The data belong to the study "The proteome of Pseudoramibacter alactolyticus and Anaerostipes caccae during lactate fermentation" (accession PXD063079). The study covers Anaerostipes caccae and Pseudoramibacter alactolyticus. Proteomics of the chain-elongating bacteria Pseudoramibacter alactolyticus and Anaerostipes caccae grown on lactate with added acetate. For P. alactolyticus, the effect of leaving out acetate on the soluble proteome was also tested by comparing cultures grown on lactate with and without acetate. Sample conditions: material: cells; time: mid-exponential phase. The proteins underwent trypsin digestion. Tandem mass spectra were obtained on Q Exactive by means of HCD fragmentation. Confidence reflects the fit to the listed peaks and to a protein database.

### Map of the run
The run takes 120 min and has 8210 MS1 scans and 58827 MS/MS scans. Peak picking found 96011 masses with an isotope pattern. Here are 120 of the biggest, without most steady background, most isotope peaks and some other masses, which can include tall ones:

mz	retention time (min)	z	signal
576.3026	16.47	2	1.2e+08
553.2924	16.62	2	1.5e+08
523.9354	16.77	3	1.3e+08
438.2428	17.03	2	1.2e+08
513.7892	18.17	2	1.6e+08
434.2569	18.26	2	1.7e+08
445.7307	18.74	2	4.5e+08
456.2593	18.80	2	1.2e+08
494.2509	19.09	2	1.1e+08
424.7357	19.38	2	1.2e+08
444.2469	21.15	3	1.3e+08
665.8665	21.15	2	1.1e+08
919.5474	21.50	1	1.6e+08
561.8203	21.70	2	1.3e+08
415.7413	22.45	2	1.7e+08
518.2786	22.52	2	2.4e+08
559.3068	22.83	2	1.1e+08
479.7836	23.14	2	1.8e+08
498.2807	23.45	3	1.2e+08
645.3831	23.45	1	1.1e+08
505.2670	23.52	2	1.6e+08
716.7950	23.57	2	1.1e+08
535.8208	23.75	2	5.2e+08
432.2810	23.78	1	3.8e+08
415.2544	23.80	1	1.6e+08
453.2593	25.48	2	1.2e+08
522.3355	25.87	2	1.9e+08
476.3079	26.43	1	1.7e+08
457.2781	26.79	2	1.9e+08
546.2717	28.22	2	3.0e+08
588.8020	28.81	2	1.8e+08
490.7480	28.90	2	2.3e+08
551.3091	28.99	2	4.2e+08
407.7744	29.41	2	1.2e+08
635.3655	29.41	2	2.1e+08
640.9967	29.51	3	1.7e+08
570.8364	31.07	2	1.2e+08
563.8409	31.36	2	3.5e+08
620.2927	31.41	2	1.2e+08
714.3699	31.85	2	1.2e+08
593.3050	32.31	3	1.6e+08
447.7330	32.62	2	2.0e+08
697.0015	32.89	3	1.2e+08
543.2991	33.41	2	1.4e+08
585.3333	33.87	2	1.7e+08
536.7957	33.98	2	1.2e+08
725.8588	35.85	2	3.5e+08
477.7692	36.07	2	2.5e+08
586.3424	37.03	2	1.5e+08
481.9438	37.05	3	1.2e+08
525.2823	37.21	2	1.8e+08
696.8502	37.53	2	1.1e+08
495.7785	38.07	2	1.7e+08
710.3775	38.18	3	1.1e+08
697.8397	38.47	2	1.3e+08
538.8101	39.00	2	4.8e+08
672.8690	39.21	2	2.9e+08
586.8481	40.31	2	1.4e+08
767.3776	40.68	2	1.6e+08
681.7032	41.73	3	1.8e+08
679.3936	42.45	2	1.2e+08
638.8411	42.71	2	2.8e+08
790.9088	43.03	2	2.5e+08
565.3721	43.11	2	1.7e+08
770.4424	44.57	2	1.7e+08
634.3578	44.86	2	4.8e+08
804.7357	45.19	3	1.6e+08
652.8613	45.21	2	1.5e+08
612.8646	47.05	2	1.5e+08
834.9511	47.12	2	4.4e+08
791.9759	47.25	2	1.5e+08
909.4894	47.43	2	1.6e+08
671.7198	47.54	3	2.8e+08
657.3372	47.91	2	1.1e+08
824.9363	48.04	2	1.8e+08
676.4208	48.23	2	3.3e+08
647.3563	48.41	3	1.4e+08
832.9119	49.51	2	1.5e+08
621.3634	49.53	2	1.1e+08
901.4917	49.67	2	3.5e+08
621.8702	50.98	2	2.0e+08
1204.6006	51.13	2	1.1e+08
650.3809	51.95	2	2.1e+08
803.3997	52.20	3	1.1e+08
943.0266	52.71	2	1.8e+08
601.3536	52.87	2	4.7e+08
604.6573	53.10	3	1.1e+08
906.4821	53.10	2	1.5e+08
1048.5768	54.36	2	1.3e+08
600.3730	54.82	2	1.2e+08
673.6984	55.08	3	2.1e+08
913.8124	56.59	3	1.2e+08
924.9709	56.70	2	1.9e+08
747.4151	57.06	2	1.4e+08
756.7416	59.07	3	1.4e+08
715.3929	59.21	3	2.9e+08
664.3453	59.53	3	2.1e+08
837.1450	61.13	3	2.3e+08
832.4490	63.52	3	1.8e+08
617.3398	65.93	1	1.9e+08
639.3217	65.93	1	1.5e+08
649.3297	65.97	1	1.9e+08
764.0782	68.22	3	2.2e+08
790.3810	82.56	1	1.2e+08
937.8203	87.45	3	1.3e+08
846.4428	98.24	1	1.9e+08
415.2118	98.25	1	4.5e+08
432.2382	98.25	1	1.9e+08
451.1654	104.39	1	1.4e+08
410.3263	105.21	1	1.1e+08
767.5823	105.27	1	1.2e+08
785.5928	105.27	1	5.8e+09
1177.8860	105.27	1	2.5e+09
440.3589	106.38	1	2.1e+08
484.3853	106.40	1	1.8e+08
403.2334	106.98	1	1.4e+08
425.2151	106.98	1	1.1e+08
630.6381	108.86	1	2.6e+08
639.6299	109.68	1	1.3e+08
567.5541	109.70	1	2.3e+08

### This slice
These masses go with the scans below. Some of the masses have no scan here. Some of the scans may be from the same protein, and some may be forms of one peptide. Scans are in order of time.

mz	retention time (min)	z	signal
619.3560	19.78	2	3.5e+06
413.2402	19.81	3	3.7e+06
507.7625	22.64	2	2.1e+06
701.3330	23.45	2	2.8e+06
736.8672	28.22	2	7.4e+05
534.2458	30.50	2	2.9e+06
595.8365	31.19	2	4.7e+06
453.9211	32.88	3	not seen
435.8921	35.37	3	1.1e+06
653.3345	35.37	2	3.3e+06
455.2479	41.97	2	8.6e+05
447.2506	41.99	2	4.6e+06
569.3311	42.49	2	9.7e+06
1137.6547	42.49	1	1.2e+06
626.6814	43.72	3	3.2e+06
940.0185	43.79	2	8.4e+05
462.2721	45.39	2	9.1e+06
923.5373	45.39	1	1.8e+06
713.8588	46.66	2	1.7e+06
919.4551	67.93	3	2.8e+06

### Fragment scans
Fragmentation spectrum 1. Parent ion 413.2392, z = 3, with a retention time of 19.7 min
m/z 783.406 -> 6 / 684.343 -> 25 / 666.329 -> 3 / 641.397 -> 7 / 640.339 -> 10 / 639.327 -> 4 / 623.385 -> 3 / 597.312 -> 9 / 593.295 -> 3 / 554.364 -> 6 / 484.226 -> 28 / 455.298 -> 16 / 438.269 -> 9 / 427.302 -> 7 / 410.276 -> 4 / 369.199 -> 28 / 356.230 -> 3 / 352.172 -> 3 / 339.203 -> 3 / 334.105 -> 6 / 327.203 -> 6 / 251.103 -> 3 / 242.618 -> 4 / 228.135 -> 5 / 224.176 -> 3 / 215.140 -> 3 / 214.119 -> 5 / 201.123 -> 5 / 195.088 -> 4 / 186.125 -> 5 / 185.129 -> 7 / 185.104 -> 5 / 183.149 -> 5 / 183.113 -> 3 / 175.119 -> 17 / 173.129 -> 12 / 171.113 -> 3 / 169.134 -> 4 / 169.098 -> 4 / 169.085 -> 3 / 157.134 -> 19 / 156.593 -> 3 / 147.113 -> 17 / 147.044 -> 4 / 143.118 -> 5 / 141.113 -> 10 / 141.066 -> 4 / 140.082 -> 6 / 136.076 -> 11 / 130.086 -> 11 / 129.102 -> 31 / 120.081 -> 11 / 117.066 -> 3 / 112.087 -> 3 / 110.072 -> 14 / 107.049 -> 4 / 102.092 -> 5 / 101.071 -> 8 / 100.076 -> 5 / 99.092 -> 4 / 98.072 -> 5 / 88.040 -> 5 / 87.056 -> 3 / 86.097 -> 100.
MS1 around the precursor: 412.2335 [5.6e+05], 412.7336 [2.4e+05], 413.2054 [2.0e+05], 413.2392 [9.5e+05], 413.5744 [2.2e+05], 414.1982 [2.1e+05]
Annotation:
y1 +R: 175.119
y2^2 +H: 156.593
y3 +G: 369.199
y3^2: 185.104
y4 +D: 484.226
y4^2: 242.618
y5 +L: 597.312
y6 +S: 684.343
y7 +V: 783.406
b3 +KLN: 356.230
b4 +V: 455.298
b5 +V: 554.364
b6 +S: 641.397
y3-NH3: 352.172
y6-H2O: 666.329
b2-H2O: 224.176
b3-NH3: 339.203
b4-NH3: 438.269
b6-H2O: 623.385
a4: 427.302
internal-SL-CO: 173.129
internal-SL-H2O: 183.113
internal-NV-CO: 186.125
internal-GH: 195.088
internal-SL: 201.123
internal-NV: 214.119
internal-LN: 228.135
internal-LNV: 327.203
imm(L/I): 86.097
imm(N): 87.056
imm(D): 88.040
imm(H): 110.072
imm(R-NH3): 112.087
Interpretation: KLNVVSLDGHR
Assignment confidence: 0.99

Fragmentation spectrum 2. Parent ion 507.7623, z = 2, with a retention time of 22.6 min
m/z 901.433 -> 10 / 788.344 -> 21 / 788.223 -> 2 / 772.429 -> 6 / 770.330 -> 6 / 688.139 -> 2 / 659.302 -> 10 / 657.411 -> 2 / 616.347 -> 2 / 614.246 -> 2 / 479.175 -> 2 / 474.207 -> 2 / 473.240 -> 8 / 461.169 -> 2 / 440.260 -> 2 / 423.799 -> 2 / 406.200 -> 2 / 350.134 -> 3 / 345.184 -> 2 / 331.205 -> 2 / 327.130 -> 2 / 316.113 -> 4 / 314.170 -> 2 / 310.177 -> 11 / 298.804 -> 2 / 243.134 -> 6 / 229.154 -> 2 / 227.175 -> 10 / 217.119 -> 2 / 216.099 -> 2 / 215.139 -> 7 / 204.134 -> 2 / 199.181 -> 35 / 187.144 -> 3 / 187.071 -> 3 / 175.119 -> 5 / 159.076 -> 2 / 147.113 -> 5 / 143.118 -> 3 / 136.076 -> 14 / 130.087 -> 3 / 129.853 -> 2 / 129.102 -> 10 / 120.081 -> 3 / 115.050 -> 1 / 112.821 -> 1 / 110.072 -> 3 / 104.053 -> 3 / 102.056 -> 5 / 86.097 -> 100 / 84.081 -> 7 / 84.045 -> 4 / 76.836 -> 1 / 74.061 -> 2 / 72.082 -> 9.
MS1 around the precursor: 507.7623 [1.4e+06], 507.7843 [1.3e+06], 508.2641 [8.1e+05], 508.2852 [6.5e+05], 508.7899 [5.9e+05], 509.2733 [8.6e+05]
Annotation:
y1 +K: 147.113
y2 +Y: 310.177
y3 +Y: 473.240
y5 +GE: 659.302
y6 +E: 788.344
y7 +L: 901.433
b2 +LL: 227.175
y1-H2O: 129.102
y1-NH3: 130.087
y6-H2O: 770.330
a2: 199.181
internal-EG-CO: 159.076
internal-EG: 187.071
internal-LE-CO: 215.139
internal-LE: 243.134
internal-EGE: 316.113
internal-GEY: 350.134
internal-EGEY: 479.175
imm(E-H2O): 84.045
imm(K-NH3): 84.081
imm(L/I): 86.097
imm(E): 102.056
imm(Y): 136.076
Interpretation: LLEGEYYK
Assignment confidence: 0.99

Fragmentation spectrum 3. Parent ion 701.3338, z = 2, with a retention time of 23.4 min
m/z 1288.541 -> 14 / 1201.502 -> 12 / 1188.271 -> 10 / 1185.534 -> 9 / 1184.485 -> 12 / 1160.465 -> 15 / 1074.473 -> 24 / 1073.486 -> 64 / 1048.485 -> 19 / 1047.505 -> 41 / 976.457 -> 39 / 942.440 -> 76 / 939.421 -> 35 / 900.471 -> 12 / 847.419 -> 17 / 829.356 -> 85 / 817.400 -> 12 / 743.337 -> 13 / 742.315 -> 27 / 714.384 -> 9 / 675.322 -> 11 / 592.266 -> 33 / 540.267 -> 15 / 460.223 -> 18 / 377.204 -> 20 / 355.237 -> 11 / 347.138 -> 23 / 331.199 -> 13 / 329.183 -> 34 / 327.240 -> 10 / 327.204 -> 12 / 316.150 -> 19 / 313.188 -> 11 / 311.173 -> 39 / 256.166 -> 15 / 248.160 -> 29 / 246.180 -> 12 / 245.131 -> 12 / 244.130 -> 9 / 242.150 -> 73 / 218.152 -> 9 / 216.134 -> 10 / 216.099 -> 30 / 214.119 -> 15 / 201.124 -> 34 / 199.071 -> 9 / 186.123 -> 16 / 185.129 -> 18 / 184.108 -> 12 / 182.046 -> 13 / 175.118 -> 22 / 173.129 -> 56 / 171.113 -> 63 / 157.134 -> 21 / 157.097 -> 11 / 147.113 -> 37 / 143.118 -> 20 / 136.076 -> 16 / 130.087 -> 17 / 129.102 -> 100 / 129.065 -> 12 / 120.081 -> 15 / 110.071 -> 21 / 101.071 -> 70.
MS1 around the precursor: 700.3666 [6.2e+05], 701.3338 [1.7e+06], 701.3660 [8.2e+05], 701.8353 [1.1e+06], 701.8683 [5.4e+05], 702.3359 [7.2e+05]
Annotation:
y1 +K: 147.113
y2 +T: 248.160
y3 +E: 377.204
y4 +Y: 540.267
y7 +SSD: 829.356
y8 +L: 942.440
y9 +M: 1073.486
b2 +IS: 201.124
b3 +Q: 329.183
b4 +M: 460.223
y1-H2O: 129.102
y1-NH3: 130.087
y10-H2O^2: 592.266
b3-H2O: 311.173
a2: 173.129
internal-SQM: 347.138
imm(Q): 101.071
imm(Y): 136.076
Interpretation: ISQMLSSDYETK
Assignment confidence: 0.99
Likely also present: VAALAETAENADVK (2+, m/z 701.37): b2 171.113, b3 242.150, y2 246.180, b4 355.237, y8 847.419, y9 976.457

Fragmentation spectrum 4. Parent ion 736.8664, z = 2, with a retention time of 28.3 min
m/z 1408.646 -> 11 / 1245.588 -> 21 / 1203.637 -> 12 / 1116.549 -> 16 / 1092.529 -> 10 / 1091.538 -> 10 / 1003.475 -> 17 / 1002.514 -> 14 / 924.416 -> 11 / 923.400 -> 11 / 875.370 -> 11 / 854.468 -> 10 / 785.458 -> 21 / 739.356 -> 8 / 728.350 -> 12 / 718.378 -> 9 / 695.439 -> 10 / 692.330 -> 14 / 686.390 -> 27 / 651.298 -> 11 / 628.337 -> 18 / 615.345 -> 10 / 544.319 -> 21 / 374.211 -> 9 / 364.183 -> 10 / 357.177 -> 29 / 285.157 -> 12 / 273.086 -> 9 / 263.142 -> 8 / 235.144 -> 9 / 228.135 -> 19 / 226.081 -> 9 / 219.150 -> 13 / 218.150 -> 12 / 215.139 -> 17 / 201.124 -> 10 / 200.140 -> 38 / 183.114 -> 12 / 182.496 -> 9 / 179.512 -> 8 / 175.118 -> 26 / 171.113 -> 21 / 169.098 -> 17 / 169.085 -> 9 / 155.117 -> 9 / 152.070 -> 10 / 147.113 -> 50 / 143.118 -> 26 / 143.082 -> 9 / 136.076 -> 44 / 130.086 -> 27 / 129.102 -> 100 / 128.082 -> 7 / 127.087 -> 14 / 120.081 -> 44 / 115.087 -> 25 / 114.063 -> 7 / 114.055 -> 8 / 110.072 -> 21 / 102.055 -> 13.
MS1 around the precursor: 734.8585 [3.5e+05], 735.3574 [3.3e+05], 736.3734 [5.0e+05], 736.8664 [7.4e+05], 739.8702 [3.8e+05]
Annotation:
y1 +K: 147.113
y7: 875.370
y8 +K: 1003.475
y9 +L: 1116.549
y10 +E: 1245.588
b2 +NI: 228.135
b3 +E: 357.177
b9: 1092.529
y1-H2O: 129.102
y1-NH3: 130.086
y3-NH3: 364.183
a2: 200.140
parent-NH3^2: 728.350
imm(E): 102.055
imm(F): 120.081
imm(Y): 136.076
Interpretation: NIELKESYDSFK
Assignment confidence: 0.99

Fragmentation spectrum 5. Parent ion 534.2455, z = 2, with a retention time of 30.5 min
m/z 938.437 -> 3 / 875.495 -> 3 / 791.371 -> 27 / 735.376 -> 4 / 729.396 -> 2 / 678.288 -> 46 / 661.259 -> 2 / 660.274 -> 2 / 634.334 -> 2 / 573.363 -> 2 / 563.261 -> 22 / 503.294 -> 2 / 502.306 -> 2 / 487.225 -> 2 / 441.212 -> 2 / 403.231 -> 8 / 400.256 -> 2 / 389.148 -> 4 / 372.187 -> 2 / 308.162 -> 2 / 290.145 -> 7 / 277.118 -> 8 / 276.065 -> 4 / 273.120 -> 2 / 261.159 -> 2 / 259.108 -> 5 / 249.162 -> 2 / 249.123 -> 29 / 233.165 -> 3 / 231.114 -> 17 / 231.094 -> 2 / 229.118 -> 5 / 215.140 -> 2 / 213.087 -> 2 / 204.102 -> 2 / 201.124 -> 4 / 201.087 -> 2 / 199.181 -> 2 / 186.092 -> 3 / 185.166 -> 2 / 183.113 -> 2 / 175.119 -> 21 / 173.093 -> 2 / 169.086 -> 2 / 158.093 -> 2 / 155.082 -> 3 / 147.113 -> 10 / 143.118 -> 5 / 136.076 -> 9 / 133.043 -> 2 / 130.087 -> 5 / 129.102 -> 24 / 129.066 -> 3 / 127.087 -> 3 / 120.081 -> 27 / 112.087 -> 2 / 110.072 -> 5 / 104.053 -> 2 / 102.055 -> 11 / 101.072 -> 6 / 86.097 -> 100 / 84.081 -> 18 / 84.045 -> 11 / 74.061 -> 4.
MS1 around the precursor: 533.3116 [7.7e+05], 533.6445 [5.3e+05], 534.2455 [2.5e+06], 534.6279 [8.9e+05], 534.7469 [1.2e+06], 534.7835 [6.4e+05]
Annotation:
y1 +R: 175.119
y2 +D: 290.145
y3 +I: 403.231
y4 +C(cam): 563.261
y5 +D: 678.288
y6 +L: 791.371
y7 +F: 938.437
b2 +EF: 277.118
y1-NH3: 158.093
y2-NH3: 273.120
y5-H2O: 660.274
y5-NH3: 661.259
b2-H2O: 259.108
a1: 102.055
a2: 249.123
internal-LD-CO: 201.124
internal-LD: 229.118
internal-FL-CO: 233.165
internal-FL: 261.159
internal-DC(cam): 276.065
internal-LDC(cam): 389.148
imm(E-H2O): 84.045
imm(L/I): 86.097
imm(R-NH3): 112.087
imm(F): 120.081
imm(C(cam)): 133.043
Interpretation: EFLDC(cam)IDR
Assignment confidence: 0.99

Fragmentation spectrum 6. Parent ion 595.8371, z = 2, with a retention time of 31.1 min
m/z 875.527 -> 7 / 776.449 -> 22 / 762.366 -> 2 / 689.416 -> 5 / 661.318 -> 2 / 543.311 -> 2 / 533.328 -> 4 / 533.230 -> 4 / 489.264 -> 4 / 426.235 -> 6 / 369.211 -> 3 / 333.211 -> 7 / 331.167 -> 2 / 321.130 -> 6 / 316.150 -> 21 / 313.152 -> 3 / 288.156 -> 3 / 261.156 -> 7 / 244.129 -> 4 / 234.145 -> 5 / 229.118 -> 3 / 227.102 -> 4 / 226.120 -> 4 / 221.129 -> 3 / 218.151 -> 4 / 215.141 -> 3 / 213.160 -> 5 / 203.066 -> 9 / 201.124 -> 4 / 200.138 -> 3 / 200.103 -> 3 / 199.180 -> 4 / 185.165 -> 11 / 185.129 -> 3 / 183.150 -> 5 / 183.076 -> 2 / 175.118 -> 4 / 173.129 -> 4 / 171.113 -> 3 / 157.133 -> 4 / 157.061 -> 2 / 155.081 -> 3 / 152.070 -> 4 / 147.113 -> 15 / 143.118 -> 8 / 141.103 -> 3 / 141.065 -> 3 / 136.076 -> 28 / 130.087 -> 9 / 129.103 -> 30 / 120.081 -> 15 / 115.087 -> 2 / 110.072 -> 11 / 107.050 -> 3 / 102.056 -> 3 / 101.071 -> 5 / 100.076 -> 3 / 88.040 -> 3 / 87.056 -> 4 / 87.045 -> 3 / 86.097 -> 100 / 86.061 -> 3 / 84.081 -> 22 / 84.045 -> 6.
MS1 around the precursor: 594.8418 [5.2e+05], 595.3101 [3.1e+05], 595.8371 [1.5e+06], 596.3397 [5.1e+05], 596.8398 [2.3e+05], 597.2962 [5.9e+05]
Annotation:
y1 +K: 147.113
y2 +S: 234.145
y3 +V: 333.211
y5 +SI: 533.328
y7 +GV: 689.416
y8 +S: 776.449
y9 +V: 875.527
b2 +SD: 203.066
b3 +L: 316.150
y1-H2O: 129.103
y1-NH3: 130.087
y11-H2O^2: 543.311
a3: 288.156
internal-SI-CO: 173.129
internal-LV-CO: 185.165
internal-SI: 201.124
internal-LV: 213.160
internal-VSG-H2O: 226.120
internal-DL: 229.118
internal-VSG: 244.129
imm(K-NH3): 84.081
imm(L/I): 86.097
imm(D): 88.040
Interpretation: SDLVSGVSIVSK
Assignment confidence: 0.99

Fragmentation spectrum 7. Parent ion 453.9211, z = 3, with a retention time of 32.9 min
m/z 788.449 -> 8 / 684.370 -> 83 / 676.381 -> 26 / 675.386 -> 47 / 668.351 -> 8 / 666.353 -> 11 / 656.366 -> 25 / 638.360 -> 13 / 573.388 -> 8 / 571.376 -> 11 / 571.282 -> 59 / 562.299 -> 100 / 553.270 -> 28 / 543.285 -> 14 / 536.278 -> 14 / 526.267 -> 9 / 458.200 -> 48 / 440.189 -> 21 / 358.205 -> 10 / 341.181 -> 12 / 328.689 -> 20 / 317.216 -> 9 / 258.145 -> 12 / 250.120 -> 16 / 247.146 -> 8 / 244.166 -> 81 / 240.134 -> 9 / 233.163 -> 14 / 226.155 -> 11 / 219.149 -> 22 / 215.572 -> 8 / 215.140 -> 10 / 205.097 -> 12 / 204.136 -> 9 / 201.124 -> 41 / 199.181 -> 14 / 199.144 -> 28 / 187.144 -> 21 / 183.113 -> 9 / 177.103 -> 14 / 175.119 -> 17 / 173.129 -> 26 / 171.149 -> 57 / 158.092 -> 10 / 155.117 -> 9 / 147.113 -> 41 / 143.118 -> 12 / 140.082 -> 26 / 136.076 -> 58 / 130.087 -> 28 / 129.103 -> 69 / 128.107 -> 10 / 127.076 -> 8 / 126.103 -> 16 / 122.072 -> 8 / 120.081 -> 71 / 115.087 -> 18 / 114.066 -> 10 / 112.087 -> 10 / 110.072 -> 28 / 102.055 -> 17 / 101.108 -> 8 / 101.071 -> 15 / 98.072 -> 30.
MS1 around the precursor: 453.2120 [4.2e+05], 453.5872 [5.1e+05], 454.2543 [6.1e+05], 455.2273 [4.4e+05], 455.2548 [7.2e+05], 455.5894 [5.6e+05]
Annotation:
y1 +K: 147.113
y2 +P: 244.166
y3 +N: 358.205
y5 +GF: 562.299
y6 +I: 675.386
b4: 458.200
b5 +I: 571.282
b6 +L: 684.370
y1-H2O: 129.103
y1-NH3: 130.087
y2-H2O: 226.155
y3-NH3: 341.181
b4-H2O: 440.189
b5-H2O: 553.270
b6-H2O: 666.353
a1: 102.055
internal-GF-CO: 177.103
internal-GF: 205.097
imm(K): 101.108
imm(R-NH3): 112.087
imm(F): 120.081
Interpretation: EGRDILIGFNPK picked at isotope +1
Assignment confidence: 0.99

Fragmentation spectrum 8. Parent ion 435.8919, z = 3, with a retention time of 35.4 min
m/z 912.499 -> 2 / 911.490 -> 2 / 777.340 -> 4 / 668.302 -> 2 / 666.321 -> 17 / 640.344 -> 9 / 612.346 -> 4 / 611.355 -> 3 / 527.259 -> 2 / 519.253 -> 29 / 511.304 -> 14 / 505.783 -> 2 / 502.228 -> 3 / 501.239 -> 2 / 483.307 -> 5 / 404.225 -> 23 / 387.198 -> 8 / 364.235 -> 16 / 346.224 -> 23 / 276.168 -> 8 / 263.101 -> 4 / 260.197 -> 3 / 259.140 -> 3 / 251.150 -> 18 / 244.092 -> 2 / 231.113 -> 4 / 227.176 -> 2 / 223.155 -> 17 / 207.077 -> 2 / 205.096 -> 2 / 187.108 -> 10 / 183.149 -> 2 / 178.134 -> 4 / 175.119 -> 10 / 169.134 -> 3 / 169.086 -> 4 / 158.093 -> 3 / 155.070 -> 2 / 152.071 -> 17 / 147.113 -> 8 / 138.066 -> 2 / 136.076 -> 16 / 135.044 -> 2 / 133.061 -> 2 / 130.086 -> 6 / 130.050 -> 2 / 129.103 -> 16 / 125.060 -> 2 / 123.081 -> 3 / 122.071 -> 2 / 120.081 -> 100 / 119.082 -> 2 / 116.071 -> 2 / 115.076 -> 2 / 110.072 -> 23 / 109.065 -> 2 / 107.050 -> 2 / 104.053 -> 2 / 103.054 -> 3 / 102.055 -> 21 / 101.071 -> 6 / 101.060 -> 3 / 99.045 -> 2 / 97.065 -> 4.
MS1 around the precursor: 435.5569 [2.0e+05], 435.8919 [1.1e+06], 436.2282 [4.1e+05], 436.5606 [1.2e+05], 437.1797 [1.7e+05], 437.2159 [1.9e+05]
Annotation:
y1 +R: 175.119
y2 +T: 276.168
y3 +Q: 404.225
y4 +D: 519.253
y5 +F: 666.321
b2 +HI: 251.150
b3 +L: 364.235
b4 +F: 511.304
b5 +E: 640.344
y1-NH3: 158.093
y2-NH3: 259.140
y3-NH3: 387.198
y4-H2O: 501.239
y4-NH3: 502.228
b3-H2O: 346.224
a2: 223.155
a4: 483.307
internal-IL: 227.176
internal-DQ: 244.092
internal-FD: 263.101
imm(Q): 101.071
imm(E): 102.055
imm(H): 110.072
imm(F): 120.081
Interpretation: HILFEFDQTR
Assignment confidence: 0.99

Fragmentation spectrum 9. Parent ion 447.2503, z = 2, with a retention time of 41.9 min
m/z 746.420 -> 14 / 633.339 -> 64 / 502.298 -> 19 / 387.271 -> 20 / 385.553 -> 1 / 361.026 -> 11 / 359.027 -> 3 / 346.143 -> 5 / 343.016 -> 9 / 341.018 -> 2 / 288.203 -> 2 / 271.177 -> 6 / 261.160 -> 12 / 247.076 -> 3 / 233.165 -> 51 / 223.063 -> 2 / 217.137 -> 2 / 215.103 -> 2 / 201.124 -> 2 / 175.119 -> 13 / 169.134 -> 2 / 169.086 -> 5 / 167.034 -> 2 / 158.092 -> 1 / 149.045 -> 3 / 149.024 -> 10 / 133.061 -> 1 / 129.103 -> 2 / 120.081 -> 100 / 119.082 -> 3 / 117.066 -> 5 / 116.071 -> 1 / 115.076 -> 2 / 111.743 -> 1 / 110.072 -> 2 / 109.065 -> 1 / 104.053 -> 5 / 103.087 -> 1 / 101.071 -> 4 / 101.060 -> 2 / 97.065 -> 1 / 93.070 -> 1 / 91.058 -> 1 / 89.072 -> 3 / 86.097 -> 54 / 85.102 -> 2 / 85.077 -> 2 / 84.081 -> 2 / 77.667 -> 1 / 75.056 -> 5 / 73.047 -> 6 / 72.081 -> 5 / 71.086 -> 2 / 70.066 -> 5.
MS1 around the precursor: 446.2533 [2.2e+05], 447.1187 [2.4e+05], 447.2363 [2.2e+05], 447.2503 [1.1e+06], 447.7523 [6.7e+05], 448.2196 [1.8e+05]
Annotation:
y1 +R: 175.119
y2 +L: 288.203
y3 +V: 387.271
y4 +D: 502.298
y5 +M: 633.339
y6 +L: 746.420
b2 +FL: 261.160
y1-NH3: 158.092
y2-NH3: 271.177
a2: 233.165
internal-DV: 215.103
internal-MD: 247.076
internal-MDV: 346.143
imm(V): 72.081
imm(L/I): 86.097
imm(M): 104.053
imm(F): 120.081
Interpretation: FLMDVLR
Assignment confidence: 0.99

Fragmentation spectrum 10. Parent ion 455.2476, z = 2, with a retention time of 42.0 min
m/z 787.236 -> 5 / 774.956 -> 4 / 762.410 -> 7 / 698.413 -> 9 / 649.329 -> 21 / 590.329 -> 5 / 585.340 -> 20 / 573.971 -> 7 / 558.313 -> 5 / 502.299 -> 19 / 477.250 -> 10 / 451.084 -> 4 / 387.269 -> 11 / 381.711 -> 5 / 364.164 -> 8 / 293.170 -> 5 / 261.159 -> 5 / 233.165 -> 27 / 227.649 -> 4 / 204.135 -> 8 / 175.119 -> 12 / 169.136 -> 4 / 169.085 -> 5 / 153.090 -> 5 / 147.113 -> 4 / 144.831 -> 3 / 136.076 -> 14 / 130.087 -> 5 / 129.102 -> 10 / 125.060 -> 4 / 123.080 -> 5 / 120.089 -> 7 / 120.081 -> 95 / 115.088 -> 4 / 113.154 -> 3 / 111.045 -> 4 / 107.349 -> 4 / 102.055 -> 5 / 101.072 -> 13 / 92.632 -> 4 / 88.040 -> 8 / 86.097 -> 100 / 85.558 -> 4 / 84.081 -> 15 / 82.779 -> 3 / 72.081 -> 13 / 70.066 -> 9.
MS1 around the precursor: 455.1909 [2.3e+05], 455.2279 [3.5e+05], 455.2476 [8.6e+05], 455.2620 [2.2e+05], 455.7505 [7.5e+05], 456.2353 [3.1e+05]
Against scan 9, the neutral mass is about 15.99 Da heavier. Recurring here: scan 9's b2, y1, y3 and y4. Moved by the same mass: that scan's y5 to 649.329, y6 to 762.410.
Annotation:
y1 +R: 175.119
y3 +VL: 387.269
y4 +D: 502.299
y5 +M(ox): 649.329
y6 +L: 762.410
y6^2: 381.711
b2 +FL: 261.159
y6-CH4SO: 698.413
a2: 233.165
imm(V): 72.081
imm(L/I): 86.097
imm(D): 88.040
imm(F): 120.081
Interpretation: FLM(ox)DVLR
Assignment confidence: 0.99

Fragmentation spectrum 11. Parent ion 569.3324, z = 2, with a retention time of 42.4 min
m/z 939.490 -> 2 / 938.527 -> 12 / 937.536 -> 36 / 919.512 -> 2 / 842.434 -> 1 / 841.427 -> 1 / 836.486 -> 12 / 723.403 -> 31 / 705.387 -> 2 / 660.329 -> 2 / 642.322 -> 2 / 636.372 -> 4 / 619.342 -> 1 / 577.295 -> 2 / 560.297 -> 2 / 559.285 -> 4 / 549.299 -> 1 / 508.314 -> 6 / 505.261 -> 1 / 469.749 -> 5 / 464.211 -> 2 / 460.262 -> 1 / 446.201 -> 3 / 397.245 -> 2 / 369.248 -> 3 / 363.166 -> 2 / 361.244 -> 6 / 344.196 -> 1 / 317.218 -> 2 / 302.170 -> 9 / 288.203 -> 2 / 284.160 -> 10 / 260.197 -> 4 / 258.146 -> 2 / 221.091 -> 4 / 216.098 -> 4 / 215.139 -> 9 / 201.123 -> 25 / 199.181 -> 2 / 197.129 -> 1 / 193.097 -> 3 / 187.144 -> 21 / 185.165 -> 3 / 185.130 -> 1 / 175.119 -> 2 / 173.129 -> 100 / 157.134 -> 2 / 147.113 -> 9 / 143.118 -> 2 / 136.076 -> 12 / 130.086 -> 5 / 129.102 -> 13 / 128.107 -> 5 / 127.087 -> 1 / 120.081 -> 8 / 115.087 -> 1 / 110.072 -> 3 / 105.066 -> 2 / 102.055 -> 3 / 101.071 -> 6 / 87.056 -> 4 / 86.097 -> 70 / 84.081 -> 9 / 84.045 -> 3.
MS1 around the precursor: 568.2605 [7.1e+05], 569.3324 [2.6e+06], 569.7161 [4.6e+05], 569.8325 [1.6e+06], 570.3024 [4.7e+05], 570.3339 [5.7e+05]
Annotation:
y1 +K: 147.113
y2 +L: 260.197
y3 +T: 361.244
y4 +F: 508.314
y5 +Q: 636.372
y6 +S: 723.403
y7 +L: 836.486
y8 +T: 937.536
b2 +SI: 201.123
b3 +T: 302.170
y1-H2O: 129.102
y1-NH3: 130.086
y5-NH3: 619.342
y6-H2O: 705.387
y8-H2O^2: 460.262
b3-H2O: 284.160
b4-H2O: 397.245
a2: 173.129
internal-IT-CO: 187.144
internal-IT-H2O: 197.129
internal-IT: 215.139
internal-SQ: 216.098
internal-SQF: 363.166
internal-SQFT: 464.211
imm(Q-NH3): 84.045
imm(K-NH3): 84.081
imm(L/I): 86.097
imm(Q): 101.071
imm(F): 120.081
Interpretation: SITLSQFTLK
Assignment confidence: 0.99

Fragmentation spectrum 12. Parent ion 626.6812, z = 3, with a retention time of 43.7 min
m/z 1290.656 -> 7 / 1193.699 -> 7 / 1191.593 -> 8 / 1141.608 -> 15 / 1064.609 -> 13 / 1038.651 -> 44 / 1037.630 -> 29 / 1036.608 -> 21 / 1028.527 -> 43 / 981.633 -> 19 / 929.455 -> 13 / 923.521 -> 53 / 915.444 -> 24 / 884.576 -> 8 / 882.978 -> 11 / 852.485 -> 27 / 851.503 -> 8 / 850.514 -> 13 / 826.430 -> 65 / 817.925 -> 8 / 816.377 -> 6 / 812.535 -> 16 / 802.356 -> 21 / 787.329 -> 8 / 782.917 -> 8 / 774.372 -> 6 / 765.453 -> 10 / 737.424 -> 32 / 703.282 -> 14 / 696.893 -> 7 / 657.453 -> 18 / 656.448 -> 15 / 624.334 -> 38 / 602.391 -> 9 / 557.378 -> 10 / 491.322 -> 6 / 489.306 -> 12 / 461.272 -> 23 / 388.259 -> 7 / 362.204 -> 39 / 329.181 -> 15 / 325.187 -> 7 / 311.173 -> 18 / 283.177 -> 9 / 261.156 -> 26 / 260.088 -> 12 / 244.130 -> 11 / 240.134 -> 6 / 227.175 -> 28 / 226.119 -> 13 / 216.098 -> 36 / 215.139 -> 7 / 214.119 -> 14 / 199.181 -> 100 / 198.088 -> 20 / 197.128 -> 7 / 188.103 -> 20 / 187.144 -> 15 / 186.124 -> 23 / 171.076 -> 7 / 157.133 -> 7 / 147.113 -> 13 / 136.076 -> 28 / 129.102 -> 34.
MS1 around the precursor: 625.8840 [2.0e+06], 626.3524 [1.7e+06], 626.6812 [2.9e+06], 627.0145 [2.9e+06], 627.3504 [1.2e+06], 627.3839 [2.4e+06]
Annotation:
y1 +K: 147.113
y2 +N: 261.156
y3 +T: 362.204
y4 +V: 461.272
y5 +Y: 624.334
y6 +I: 737.424
y7 +I: 850.514
y9 +DV: 1064.609
y12^2 +AEK: 696.893
y14^2 +GD: 782.917
y15^2 +S: 826.430
y16^2 +I: 882.978
b2 +II: 227.175
b9: 929.455
b10 +V: 1028.527
b11 +I: 1141.608
y1-H2O: 129.102
y2-NH3: 244.130
y15-NH3^2: 817.925
a2: 199.181
internal-SGD: 260.088
imm(Y): 136.076
Interpretation: IISGDAEKDVIIYVTNK
Assignment confidence: 0.99
Likely also present: NTIASYLTQIK (2+, m/z 626.35): b2 216.098, b3 329.181, y3 388.259, y4 489.306, y5 602.391, y6 765.453, y7 852.485, y8 923.521, y9 1036.608

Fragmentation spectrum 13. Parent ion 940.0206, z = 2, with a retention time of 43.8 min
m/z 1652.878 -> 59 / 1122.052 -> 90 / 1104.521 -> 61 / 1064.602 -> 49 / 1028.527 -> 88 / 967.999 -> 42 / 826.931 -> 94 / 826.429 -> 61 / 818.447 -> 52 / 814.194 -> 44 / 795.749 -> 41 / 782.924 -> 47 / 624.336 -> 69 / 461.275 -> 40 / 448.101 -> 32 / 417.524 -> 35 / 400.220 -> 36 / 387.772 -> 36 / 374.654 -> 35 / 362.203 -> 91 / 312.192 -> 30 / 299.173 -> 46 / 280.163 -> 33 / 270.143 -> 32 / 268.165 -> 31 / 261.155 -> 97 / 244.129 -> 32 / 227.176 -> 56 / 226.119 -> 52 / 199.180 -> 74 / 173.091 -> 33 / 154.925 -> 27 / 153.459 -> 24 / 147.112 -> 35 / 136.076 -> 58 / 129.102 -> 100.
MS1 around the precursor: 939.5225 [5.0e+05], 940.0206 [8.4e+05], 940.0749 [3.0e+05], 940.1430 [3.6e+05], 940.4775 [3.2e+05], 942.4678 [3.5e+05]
Annotation:
y1 +K: 147.112
y2 +N: 261.155
y3 +T: 362.203
y4 +V: 461.275
y5 +Y: 624.336
y9: 1064.602
y14^2: 782.924
y15^2 +S: 826.429
b2 +II: 227.176
b10: 1028.527
y1-H2O: 129.102
y2-NH3: 244.129
a2: 199.180
imm(Y): 136.076
y15^2 M+1: 826.931
Interpretation: IISGDAEKDVIIYVTNK picked at isotope +1
Assignment confidence: 0.99

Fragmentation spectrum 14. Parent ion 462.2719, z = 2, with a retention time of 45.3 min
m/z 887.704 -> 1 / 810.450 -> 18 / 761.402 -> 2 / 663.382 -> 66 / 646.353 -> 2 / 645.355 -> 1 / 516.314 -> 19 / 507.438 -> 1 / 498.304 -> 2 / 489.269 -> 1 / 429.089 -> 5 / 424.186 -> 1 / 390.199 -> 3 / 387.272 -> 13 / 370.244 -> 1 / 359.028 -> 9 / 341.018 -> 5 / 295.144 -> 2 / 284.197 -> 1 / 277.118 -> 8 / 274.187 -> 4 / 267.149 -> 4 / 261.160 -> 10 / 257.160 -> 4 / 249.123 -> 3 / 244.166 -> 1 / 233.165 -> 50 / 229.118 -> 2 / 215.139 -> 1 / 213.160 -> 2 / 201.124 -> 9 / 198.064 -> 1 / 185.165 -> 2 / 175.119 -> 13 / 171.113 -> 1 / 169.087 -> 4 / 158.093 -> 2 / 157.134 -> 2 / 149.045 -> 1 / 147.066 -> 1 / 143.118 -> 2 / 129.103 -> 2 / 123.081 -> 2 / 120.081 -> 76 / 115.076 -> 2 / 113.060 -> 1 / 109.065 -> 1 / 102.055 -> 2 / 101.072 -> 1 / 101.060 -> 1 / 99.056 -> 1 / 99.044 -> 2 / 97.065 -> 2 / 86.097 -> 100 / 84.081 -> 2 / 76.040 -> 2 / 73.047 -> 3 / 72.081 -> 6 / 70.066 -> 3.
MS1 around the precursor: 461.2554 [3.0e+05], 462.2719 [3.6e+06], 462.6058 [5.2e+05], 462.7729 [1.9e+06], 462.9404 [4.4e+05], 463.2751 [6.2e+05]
Annotation:
y1 +R: 175.119
y2 +V: 274.187
y3 +I: 387.272
y4 +E: 516.314
y5 +F: 663.382
y6 +F: 810.450
b2 +LF: 261.160
y1-NH3: 158.093
y2-NH3: 257.160
y3-NH3: 370.244
y4-H2O: 498.304
y5-NH3: 646.353
a2: 233.165
internal-IV-CO: 185.165
internal-IV: 213.160
internal-FE-CO: 249.123
internal-FF-CO: 267.149
internal-FE: 277.118
internal-FF: 295.144
internal-FEI: 390.199
internal-FFE: 424.186
internal-FEIV: 489.269
imm(V): 72.081
imm(L/I): 86.097
imm(E): 102.055
imm(F): 120.081
Interpretation: LFFEIVR
Assignment confidence: 0.99

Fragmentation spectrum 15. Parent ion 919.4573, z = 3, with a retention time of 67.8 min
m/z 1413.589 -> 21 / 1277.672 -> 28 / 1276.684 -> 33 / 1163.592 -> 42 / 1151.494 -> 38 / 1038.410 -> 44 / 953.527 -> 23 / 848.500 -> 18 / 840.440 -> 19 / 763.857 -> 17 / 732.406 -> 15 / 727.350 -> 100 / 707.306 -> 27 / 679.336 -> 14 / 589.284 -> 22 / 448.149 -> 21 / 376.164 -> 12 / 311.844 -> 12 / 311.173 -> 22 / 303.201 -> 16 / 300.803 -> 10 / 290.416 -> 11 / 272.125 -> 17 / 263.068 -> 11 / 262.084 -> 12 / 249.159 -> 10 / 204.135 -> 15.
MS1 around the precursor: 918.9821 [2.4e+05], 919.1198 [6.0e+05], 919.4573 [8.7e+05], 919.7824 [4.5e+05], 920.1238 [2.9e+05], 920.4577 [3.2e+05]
Annotation:
y6: 727.350
y7 +L: 840.440
y8 +I: 953.527
b5: 589.284
b12: 1413.589
b12^2: 707.306
b13^2 +I: 763.857
internal-PVN: 311.173
internal-NFN: 376.164
Interpretation: APC(cam)FIKDDSESYIYLILPVNFNH picked at isotope +1
Assignment confidence: 0.90

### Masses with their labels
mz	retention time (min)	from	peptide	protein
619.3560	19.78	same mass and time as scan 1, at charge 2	KLNVVSLDGHR	dnaN
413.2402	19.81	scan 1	KLNVVSLDGHR	dnaN
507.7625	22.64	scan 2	LLEGEYYK	dnaN
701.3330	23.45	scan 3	ISQMLSSDYETK	dnaN
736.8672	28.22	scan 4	NIELKESYDSFK	dnaN
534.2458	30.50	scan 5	EFLDC(cam)IDR	dnaN
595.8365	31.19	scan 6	SDLVSGVSIVSK	dnaN
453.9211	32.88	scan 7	EGRDILIGFNPK picked at isotope +1	dnaN
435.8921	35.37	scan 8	HILFEFDQTR	dnaN
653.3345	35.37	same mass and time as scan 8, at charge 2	HILFEFDQTR	dnaN
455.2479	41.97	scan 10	FLM(ox)DVLR	dnaN
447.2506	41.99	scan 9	FLMDVLR	dnaN
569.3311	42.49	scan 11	SITLSQFTLK	dnaN
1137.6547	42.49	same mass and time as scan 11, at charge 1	SITLSQFTLK	dnaN
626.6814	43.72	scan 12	IISGDAEKDVIIYVTNK	dnaN
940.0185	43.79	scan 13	IISGDAEKDVIIYVTNK picked at isotope +1	dnaN
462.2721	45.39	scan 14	LFFEIVR	dnaN
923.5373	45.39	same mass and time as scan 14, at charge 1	LFFEIVR	dnaN
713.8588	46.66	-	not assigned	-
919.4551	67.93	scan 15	APC(cam)FIKDDSESYIYLILPVNFNH picked at isotope +1	dnaN

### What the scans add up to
- Scans 1, 2, 3, 4, 5, 6, 7, 8, 9, 10, 11, 12, 13, 14 and 15: 13 peptides of Beta sliding clamp (dnaN, B0MGR3, Anaerostipes caccae). These scans cover residues 8-19, 73-79, 126-135, 165-175, 180-191, 205-231, 236-255, 262-269, 311-329 and 345-367 of its 367 residues.